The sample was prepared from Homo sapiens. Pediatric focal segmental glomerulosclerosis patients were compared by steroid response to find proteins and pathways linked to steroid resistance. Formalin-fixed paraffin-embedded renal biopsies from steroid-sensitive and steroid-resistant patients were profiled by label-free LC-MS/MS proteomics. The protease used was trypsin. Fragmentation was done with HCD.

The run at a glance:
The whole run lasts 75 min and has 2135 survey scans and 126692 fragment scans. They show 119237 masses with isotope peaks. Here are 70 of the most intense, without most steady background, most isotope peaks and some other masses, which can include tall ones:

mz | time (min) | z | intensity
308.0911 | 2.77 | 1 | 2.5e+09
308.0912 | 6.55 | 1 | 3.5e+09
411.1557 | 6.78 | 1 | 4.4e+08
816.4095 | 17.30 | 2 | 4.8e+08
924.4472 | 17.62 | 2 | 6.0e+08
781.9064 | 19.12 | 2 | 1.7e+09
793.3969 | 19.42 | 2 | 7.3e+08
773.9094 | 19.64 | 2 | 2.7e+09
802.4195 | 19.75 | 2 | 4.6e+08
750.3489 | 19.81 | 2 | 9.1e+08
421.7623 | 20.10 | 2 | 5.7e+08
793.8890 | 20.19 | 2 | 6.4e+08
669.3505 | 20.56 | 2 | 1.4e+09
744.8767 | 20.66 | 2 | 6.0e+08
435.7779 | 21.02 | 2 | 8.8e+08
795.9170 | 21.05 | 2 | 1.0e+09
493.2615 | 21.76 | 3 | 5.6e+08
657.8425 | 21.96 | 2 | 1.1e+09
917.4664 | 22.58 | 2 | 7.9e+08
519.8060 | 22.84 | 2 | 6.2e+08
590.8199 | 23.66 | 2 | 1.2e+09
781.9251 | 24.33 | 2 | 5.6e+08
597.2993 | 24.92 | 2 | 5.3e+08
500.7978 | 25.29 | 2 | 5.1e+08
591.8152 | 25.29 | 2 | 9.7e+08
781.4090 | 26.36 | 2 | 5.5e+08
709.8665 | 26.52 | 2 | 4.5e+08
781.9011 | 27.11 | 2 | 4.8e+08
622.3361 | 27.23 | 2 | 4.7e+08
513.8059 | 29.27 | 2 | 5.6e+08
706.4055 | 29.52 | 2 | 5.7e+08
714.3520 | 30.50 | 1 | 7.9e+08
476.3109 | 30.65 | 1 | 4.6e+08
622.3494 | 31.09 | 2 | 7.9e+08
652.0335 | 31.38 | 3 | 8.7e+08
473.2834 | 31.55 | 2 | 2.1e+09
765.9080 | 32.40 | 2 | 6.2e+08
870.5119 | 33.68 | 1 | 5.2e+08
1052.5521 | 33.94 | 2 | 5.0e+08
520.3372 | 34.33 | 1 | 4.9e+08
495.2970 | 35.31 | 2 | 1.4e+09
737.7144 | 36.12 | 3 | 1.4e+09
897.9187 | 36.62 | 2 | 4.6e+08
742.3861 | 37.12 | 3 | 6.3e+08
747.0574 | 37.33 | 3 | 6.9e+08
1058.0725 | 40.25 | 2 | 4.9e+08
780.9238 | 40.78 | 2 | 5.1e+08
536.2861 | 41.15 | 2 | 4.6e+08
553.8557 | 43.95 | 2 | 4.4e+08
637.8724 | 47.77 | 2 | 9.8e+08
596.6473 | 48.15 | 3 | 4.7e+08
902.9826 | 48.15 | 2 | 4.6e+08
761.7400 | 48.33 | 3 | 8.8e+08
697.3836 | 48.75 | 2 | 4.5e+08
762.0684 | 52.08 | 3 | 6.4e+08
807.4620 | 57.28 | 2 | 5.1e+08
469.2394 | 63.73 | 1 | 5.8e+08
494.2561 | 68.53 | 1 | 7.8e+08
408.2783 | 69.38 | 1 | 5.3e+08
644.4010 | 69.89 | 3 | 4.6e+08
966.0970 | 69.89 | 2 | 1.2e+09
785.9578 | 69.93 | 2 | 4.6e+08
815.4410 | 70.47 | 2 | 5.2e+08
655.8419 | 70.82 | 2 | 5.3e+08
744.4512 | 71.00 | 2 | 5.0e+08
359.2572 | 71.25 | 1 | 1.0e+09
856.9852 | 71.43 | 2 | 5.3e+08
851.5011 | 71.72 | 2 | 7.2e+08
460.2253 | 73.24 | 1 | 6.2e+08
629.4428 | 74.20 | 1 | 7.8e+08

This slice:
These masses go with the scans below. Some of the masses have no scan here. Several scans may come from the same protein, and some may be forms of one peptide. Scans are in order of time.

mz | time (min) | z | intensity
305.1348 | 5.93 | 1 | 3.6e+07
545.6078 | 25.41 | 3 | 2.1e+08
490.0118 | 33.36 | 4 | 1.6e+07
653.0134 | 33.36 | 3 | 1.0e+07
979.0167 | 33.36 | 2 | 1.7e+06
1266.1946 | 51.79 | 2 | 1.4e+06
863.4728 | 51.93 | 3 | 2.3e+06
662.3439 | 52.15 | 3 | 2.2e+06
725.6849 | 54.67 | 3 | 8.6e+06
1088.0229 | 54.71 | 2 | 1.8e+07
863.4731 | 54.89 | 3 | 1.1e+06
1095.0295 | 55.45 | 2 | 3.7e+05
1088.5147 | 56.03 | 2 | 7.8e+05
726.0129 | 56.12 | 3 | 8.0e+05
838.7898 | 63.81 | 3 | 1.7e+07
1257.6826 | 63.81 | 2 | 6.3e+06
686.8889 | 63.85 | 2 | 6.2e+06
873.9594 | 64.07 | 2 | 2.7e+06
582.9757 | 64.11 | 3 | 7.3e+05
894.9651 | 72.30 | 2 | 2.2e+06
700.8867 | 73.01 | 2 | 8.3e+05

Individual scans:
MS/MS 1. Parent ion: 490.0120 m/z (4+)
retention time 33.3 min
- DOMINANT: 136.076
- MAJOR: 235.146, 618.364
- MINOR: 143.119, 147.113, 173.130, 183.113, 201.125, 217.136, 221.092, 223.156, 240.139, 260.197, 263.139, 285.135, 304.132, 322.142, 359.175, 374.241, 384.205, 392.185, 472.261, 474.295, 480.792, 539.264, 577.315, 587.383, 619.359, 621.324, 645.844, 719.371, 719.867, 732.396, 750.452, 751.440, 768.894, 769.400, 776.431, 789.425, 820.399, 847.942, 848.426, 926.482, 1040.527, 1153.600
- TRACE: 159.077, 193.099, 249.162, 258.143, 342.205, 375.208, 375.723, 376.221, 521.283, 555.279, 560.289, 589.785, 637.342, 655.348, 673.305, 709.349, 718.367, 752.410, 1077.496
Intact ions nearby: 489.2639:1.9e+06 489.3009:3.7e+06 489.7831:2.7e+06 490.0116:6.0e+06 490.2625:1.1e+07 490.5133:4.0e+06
Best candidate: VYGTVFHINHGNPFNLK 0.99
Peaks accounted for:
mz,ion
136.076,Y immonium
235.146,a2
618.364,y5
147.113,y1
645.844,y11++
201.125,internal-TV
183.113,internal-TV-H2O
719.867,y12++ isotope
789.425,y7
719.371,y12++
285.135,internal-FH
1040.527,y9
769.400,y13++ isotope
221.092,internal-YG
847.942,y15++
374.241,y3
173.130,internal-TV-CO
260.197,y2
1153.600,y10
263.139,b2
384.205,internal-VFH
926.482,y8
732.396,y6
768.894,y13++
304.132,internal-YGT-H2O
577.315,y10++
322.142,internal-YGT
159.077,internal-GT
258.143,internal-GTV

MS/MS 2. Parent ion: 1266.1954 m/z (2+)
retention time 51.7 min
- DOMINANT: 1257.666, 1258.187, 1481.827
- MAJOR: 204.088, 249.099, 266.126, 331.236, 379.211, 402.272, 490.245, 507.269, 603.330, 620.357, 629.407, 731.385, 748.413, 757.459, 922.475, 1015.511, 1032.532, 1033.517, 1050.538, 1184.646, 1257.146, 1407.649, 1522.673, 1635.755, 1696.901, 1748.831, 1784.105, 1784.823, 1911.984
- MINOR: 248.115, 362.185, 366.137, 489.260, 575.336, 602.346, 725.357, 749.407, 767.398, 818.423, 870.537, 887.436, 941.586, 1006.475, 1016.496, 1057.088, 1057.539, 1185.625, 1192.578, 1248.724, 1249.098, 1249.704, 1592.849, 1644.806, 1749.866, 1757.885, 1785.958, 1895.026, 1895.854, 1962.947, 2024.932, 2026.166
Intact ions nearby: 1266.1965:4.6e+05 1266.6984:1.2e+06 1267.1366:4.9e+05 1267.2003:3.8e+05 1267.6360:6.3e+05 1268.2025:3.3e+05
Best candidate: QHLQIQSSQPSLNEAIQNLAAIK 0.99
Peaks accounted for:
mz,ion
1481.827,y14
1257.666,precursor-NH3++
490.245,b4-NH3
1033.517,b9-NH3
603.330,b5-NH3
379.211,b3
1032.532,b9-H2O
1050.538,b9
731.385,b13++
757.459,y7
249.099,b2-NH3
266.126,b2
402.272,y4
620.357,b5
1911.984,y18
1184.646,y11
507.269,b4
629.407,y6
331.236,y3
922.475,b8
748.413,b6
1696.901,y16
362.185,b3-NH3
870.537,y8
941.586,y9
818.423,b7-NH3
489.260,b4-H2O
1757.885,b16-NH3
602.346,b5-H2O
248.115,b2-H2O
1592.849,y15-NH3
1644.806,b15-NH3

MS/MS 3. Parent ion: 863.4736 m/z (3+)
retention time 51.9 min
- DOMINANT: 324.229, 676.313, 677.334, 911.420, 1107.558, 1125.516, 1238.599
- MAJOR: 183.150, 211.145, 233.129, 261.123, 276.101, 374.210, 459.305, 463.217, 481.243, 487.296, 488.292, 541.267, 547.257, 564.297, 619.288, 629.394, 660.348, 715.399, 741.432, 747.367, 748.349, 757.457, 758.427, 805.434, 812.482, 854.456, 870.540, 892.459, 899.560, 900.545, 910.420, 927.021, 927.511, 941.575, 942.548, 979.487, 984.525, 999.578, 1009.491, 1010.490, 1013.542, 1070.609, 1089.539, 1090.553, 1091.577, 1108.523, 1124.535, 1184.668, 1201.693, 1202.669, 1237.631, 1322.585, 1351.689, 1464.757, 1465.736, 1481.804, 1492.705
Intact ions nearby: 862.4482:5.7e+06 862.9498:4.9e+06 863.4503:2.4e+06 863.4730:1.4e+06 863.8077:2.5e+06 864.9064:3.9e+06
Compared with scan 2, the neutral mass is about 57.02 Da heavier. The peaks in common include that scan's y6, y7, y8, y9, y11 and y14. Shifted by that mass: scan 2's b4 to 564.297, b6 to 805.434, b8 to 979.487, b9 to 1107.558.
Best candidate: QH[+57.0215]LQIQSSQPSLNEAIQNLAAIK 0.60; [+57.0215]-QHLQIQSSQPSLNEAIQNLAAIK 0.10
Localization is not certain.
Peaks accounted for (top candidate):
mz,ion
1107.558,b9
1481.804,y14
941.575,y9
1184.668,y11
757.457,y7
870.540,y8
741.432,y14++
805.434,b6
1089.539,b9-H2O
564.297,b4
1070.609,y10
660.348,b5-NH3
547.257,b4-NH3
979.487,b8
892.459,b7
629.394,y6
481.243,b8-H2O++

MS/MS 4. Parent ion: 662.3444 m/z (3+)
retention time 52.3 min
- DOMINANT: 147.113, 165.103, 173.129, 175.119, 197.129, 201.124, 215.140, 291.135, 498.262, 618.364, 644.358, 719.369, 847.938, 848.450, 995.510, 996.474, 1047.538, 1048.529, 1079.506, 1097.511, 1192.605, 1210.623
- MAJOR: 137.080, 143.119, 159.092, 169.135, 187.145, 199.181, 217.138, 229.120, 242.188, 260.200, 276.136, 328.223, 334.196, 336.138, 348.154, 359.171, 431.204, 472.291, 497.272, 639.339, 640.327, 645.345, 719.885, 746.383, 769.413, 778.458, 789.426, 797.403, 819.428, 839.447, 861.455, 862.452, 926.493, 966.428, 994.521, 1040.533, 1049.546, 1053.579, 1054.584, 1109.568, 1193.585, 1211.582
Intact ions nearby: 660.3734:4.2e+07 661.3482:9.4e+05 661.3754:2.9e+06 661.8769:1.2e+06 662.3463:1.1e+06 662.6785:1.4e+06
Compared with scan 1, this peptide measures about 27.99 Da heavier. Recurring here: scan 1's y1, y2, y5, y7, y8, y9, y12++ and y15++. Moved by the same mass: that scan's b2 to 291.135.
Best candidate: [+27.9949]-VYGTVFHINHGNPFNLK 0.85
Peaks accounted for:
mz,ion
618.364,y5
147.113,y1
719.369,y12++
291.135,b2
847.938,y15++
1040.533,y9
789.426,y7
926.493,y8
242.188,y2-H2O
260.200,y2
819.428,y14++
348.154,b3

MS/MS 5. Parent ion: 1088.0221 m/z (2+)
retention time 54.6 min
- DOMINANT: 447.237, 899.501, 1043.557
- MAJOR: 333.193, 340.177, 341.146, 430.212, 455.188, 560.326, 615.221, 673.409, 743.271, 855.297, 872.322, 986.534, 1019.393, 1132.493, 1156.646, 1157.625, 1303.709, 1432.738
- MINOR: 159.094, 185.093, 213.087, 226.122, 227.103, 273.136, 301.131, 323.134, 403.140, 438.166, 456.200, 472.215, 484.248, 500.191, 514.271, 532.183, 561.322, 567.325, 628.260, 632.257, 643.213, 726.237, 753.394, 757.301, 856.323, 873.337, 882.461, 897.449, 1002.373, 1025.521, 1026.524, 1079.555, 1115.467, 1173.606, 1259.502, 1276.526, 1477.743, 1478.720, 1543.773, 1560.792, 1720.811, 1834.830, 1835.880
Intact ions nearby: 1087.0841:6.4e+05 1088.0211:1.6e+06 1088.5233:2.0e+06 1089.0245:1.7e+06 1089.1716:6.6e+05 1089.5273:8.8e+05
Best candidate: DPQNC[+57.0215]QEFLGSPELINWK 0.99
Peaks accounted for:
mz,ion
1043.557,y9
899.501,y7
447.237,y3
1156.646,y10
1303.709,y11
560.326,y4
333.193,y2
455.188,b4
986.534,y8
872.322,b7
1432.738,y12
1019.393,b8
615.221,b5
673.409,y5
1132.493,b9
855.297,b7-NH3
430.212,y3-NH3
341.146,b3
743.271,b6
1560.792,y13
1720.811,y14
1002.373,b8-NH3
1115.467,b9-NH3
1543.773,y13-NH3
323.134,b3-H2O
185.093,a2
1276.526,b11
757.301,internal-PQNC[+57.0215]QE
882.461,y7-NH3
227.103,internal-PE
301.131,internal-NW
273.136,internal-NW-CO
213.087,b2
500.191,internal-PQNC[+57.0215]
532.183,internal-NC[+57.0215]QE
159.094,W immonium
403.140,internal-QNC[+57.0215]
1026.524,y9-NH3
438.166,b4-NH3
1259.502,b11-NH3
753.394,internal-PELINW

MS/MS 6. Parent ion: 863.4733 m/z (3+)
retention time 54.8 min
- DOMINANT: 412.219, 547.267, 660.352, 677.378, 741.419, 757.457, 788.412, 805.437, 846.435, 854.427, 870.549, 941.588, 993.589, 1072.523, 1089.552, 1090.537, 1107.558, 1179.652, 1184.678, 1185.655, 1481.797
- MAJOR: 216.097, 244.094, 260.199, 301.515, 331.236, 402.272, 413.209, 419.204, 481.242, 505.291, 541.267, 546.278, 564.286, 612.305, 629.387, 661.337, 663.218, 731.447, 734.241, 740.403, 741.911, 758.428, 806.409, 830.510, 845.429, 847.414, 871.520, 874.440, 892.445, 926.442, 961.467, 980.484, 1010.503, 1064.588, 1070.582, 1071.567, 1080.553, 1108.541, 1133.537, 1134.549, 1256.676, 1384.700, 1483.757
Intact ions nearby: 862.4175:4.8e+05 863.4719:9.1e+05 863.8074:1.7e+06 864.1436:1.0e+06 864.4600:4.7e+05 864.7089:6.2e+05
Against scan 2, this peptide measures about 57.02 Da heavier. Shared peaks include that scan's y3, y4, y7, y8 and y9. Moved by the same mass: that scan's b4 to 564.286, b5 to 677.378, b6 to 805.437, b9 to 1107.558.
Best candidate: QH[+57.0215]LQIQSSQPSLNEAIQNLAAIK 0.60; [+57.0215]-QHLQIQSSQPSLNEAIQNLAAIK 0.10
Localization is not certain.
Peaks accounted for (top candidate):
mz,ion
1090.537,b9-NH3
1089.552,b9-H2O
1184.678,y11
547.267,b4-NH3
941.588,y9
757.457,y7
1107.558,b9
660.352,b5-NH3
870.549,y8
741.419,y14++
677.378,b5
788.412,b6-NH3
412.219,internal-PSLN
805.437,b6
541.267,internal-PSLNE
612.305,internal-PSLNEA
564.286,b4
216.097,internal-QS
961.467,b8-H2O
629.387,y6
481.242,b8-H2O++
260.199,y2
331.236,y3
980.484,b17++
244.094,internal-NE
402.272,y4
874.440,b7-H2O
546.278,b4-H2O
419.204,b3-NH3

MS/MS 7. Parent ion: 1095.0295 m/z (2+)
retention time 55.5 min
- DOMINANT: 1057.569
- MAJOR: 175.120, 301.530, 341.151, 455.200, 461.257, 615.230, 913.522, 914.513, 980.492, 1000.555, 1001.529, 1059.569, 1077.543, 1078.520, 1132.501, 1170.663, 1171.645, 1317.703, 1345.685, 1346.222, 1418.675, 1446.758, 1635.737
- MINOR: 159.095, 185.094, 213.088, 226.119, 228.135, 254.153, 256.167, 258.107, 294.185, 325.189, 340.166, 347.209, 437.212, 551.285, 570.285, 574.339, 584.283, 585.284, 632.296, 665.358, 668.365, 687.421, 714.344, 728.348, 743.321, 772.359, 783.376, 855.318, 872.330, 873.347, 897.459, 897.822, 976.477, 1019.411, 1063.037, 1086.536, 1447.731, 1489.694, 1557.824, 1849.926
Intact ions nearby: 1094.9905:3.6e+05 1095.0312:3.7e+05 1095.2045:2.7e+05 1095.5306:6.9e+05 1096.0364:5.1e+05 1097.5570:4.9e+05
Best candidate: unassigned

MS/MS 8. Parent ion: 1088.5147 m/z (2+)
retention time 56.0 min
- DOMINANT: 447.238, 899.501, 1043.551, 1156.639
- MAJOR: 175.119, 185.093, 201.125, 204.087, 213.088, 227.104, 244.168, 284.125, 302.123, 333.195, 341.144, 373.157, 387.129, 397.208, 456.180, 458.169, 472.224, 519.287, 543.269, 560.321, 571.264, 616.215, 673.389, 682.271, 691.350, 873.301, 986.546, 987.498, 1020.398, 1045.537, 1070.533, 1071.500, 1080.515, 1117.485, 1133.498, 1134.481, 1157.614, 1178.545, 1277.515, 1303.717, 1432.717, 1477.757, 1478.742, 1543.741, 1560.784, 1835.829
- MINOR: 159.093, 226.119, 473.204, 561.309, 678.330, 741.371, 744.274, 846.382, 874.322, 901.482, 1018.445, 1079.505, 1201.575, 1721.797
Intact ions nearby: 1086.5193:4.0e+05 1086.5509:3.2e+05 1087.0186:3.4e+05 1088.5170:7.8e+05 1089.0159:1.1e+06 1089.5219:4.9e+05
Against scan 5, the neutral mass is about 0.99 Da heavier. Shared peaks include scan 5's y3, y4, y7, y8, y9, y10, y11 and y13. Shifted by that mass: scan 5's b4 to 456.180, b5 to 616.215, b6 to 744.274, b7 to 873.301, b11 to 1277.515.
Best candidate: DPQN[+0.9840]C[+57.0215]QEFLGSPELINWK 0.98
Peaks accounted for:
mz,ion
1043.551,y9
447.238,y3
899.501,y7
1156.639,y10
1303.717,y11
986.546,y8
341.144,b3
560.321,y4
333.195,y2
873.301,b7
456.180,b4
227.104,internal-PE
616.215,b5
213.088,b2
185.093,a2
1835.829,y15
1277.515,b11
1560.784,y13
1079.505,precursor-H2O++
226.119,internal-PQ
159.093,W immonium
744.274,b6

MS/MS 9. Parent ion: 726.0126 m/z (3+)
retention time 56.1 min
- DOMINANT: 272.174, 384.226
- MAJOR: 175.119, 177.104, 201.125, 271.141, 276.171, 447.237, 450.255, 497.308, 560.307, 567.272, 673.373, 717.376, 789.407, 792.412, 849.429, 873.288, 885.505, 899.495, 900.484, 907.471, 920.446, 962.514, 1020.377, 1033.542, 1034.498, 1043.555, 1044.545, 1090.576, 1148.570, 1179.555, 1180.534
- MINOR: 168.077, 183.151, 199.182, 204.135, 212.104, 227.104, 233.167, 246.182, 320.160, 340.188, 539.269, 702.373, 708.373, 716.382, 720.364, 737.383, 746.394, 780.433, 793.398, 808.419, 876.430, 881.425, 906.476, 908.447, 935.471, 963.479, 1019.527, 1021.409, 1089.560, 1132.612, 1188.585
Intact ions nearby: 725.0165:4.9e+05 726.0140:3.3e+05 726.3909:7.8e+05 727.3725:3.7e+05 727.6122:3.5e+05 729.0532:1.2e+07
Best candidate: DPQN[+0.9840]C[+57.0215]QEFLGSPELINWK 0.45; DPQNC[+57.0215]Q[+0.9840]EFLGSPELINWK 0.05; DPQ[+0.9840]NC[+57.0215]QEFLGSPELINWK 0.05
Localization is not certain.
Peaks accounted for (top candidate):
mz,ion
899.495,y7
1043.555,y9
1020.377,b8
450.255,y7++
447.237,y3
708.373,y12-NH3++

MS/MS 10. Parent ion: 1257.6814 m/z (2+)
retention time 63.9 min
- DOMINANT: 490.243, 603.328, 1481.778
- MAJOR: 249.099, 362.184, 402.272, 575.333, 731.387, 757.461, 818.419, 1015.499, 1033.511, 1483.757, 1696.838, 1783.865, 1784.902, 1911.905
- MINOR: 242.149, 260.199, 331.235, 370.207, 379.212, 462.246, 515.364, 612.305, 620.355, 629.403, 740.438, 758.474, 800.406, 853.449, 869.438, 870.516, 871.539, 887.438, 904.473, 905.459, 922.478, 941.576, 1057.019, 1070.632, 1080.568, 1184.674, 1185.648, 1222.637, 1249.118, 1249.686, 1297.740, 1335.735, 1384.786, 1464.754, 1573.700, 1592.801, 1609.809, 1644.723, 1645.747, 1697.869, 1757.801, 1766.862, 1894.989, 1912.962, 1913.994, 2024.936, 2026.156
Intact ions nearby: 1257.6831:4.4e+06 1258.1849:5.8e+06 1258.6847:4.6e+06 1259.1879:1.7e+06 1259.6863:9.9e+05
Relative to scan 2, this peptide measures about 17.03 Da lighter. Shared peaks include scan 2's y3, y4, y6, y7 and y9. Shifted by that mass: that scan's b2 to 249.099, b3 to 362.184, b4 to 490.243, b5 to 603.328, b6 to 731.387.
Best candidate: [-17.0265]-QHLQIQSSQPSLNEAIQNLAAIK 0.99
Peaks accounted for:
mz,ion
490.243,b4
603.328,b5
731.387,b6
1033.511,b9
1015.499,b9-H2O
362.184,b3
757.461,y7
249.099,b2
575.333,a5
818.419,b7
402.272,y4
1184.674,y11
800.406,b7-H2O
1894.989,y18-NH3
462.246,a4
331.235,y3
887.438,b8-H2O
629.403,y6
379.212,internal-HLQ
941.576,y9
905.459,b8
242.149,internal-LQ
260.199,y2
1070.632,y10
1297.740,y12
740.438,y7-NH3
1384.786,y13
515.364,y5
612.305,internal-PSLNEA

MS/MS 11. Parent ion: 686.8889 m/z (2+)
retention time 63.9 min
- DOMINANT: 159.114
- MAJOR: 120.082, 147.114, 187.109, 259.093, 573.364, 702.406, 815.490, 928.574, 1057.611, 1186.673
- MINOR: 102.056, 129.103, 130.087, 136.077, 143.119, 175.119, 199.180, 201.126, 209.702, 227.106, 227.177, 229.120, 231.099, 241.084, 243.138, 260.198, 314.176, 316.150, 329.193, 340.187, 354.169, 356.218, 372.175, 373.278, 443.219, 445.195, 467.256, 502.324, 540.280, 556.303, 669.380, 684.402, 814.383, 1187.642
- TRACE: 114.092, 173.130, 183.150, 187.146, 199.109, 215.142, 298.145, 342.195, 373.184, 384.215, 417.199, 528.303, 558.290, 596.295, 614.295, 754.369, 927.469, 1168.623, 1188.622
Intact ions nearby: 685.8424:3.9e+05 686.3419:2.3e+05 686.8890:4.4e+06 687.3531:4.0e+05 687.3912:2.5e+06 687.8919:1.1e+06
Best candidate: SVEELLEAELLK 0.99
Peaks accounted for:
mz,ion
159.114,a2
187.109,b2
815.490,y7
702.406,y6
1186.673,y10
928.574,y8
573.364,y5
259.093,internal-EE
147.114,y1
1057.611,y9
316.150,b3
445.195,b4
260.198,y2
129.103,y1-H2O
502.324,y4
372.175,internal-EEL
373.278,y3
354.169,internal-EEL-H2O
241.084,internal-EE-H2O
102.056,E immonium
229.120,internal-VE
231.099,internal-EE-CO
130.087,y1-NH3
201.126,internal-VE-CO
227.177,internal-LL
199.180,internal-LL-CO
684.402,y6-H2O
356.218,internal-ELL
417.199,a4
298.145,b3-H2O

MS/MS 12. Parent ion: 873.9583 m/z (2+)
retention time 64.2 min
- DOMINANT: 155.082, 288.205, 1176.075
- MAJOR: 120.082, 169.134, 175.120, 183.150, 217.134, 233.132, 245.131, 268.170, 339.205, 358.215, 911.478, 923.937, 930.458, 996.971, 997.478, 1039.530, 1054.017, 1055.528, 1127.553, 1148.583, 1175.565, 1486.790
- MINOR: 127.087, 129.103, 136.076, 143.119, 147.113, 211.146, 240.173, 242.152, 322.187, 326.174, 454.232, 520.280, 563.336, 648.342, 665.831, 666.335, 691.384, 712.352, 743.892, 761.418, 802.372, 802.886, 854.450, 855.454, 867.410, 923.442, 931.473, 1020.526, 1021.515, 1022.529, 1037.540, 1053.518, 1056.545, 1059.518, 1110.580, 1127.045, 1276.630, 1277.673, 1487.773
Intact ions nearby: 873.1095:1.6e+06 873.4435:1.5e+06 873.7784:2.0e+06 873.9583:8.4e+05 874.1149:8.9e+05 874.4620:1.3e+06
Best candidate: M[+15.9949]LPLQGAQMLQMLEK 0.90
Peaks accounted for:
mz,ion
233.132,a2
1148.583,y10
1486.790,y13
743.892,y13++
1276.630,y11
129.103,y1-H2O
520.280,y4
147.113,y1
648.342,y5
761.418,y6
855.454,b8
1020.526,y8
Probably mixed in: EFANIHPFVPLDQAQGYQQLFR (3+), giving y1 175.120, y2 322.187, y4 563.336, y6 854.450, y7 911.478, y8 1039.530, b9 1055.528, y9 1110.580

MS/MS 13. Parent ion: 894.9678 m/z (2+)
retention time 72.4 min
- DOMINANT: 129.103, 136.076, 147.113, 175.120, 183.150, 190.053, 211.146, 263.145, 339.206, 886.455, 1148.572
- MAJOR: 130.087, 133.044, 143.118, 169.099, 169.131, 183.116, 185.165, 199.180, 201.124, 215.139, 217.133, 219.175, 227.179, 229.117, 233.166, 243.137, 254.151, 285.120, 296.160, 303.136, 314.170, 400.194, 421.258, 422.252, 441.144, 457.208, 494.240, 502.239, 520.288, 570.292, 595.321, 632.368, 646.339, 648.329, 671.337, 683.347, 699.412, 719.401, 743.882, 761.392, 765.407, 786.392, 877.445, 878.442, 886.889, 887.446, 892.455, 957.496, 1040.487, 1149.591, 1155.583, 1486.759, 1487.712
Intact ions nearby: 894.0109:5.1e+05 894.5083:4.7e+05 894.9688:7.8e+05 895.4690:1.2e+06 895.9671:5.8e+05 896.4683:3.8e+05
Relative to scan 12, this peptide measures about 42.02 Da heavier. Recurring here: scan 12's y1, y4, y5, y10, y13 and y13++.
Best candidate: [+42.0106]-M[+15.9949]LPLQGAQMLQMLEK 0.99
Peaks accounted for:
mz,ion
190.053,b1
1148.572,y10
129.103,y1-H2O
147.113,y1
886.455,precursor-NH3++
520.288,y4
1486.759,y13
892.455,y7
743.882,y13++
303.136,b2
285.120,b2-H2O
130.087,y1-NH3
400.194,b3
648.329,y5
595.321,internal-PLQGAQ
502.239,y8-NH3++

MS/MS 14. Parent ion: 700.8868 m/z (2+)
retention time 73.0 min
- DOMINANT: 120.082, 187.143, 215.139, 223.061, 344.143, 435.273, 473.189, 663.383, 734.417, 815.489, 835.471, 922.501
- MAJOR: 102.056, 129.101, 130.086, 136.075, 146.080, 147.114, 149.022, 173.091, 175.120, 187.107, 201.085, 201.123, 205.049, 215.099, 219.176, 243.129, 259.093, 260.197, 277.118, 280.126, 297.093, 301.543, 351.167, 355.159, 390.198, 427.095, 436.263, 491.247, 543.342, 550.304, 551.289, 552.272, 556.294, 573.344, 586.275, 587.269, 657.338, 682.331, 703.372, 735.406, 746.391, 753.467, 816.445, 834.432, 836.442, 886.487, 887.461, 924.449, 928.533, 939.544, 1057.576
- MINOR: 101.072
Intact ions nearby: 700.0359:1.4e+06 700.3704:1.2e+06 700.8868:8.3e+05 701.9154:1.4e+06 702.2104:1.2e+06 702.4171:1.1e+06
Compared with scan 11, this peptide measures about 28.00 Da heavier. Recurring here: scan 11's y1, y2 and y7. Shifted by that mass: that scan's b2 to 215.099, b3 to 344.143, b4 to 473.189.
Best candidate: [+27.9949]-SVEELLEAELLK 0.85
Peaks accounted for:
mz,ion
344.143,b3
473.189,b4
815.489,y7
102.056,E immonium
147.114,y1
215.099,b2
260.197,y2
586.275,b5
187.107,a2
129.101,y1-H2O
130.086,y1-NH3

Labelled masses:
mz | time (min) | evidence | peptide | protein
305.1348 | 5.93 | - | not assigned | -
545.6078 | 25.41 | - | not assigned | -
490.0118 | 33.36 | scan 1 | VYGTVFHINHGNPFNLK | GLYAT
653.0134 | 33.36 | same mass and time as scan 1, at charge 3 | VYGTVFHINHGNPFNLK | GLYAT
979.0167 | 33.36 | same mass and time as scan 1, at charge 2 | VYGTVFHINHGNPFNLK | GLYAT
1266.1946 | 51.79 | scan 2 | QHLQIQSSQPSLNEAIQNLAAIK | GLYAT
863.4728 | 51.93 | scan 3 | QH[+57.0215]LQIQSSQPSLNEAIQNLAAIK (uncertain) | GLYAT, if the peptide is right
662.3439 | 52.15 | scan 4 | [+27.9949]-VYGTVFHINHGNPFNLK | GLYAT
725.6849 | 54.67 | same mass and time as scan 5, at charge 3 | DPQNC[+57.0215]QEFLGSPELINWK | GLYAT
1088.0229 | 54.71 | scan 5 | DPQNC[+57.0215]QEFLGSPELINWK | GLYAT
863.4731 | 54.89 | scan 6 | QH[+57.0215]LQIQSSQPSLNEAIQNLAAIK (uncertain) | GLYAT, if the peptide is right
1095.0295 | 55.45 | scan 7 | not assigned | -
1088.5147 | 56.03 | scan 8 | DPQN[+0.9840]C[+57.0215]QEFLGSPELINWK | GLYAT
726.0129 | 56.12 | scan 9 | DPQN[+0.9840]C[+57.0215]QEFLGSPELINWK (only a guess) | GLYAT, if the peptide is right
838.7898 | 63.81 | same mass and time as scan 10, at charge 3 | [-17.0265]-QHLQIQSSQPSLNEAIQNLAAIK | GLYAT
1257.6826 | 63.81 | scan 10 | [-17.0265]-QHLQIQSSQPSLNEAIQNLAAIK | GLYAT
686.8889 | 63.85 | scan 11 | SVEELLEAELLK | KTN1
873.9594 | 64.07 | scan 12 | M[+15.9949]LPLQGAQMLQMLEK | GLYAT
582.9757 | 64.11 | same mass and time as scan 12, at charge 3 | M[+15.9949]LPLQGAQMLQMLEK | GLYAT
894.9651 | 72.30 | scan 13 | [+42.0106]-M[+15.9949]LPLQGAQMLQMLEK | GLYAT
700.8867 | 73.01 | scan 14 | [+27.9949]-SVEELLEAELLK | KTN1

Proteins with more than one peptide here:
- Scans 1, 2, 4, 5, 8, 10, 12 and 13: 4 peptides of Glycine N-acyltransferase (GLYAT, Q6IB77). These scans cover residues 2-16, 28-44 and 82-122 of its 296 residues. Scans 3, 6 and 9 may belong here too.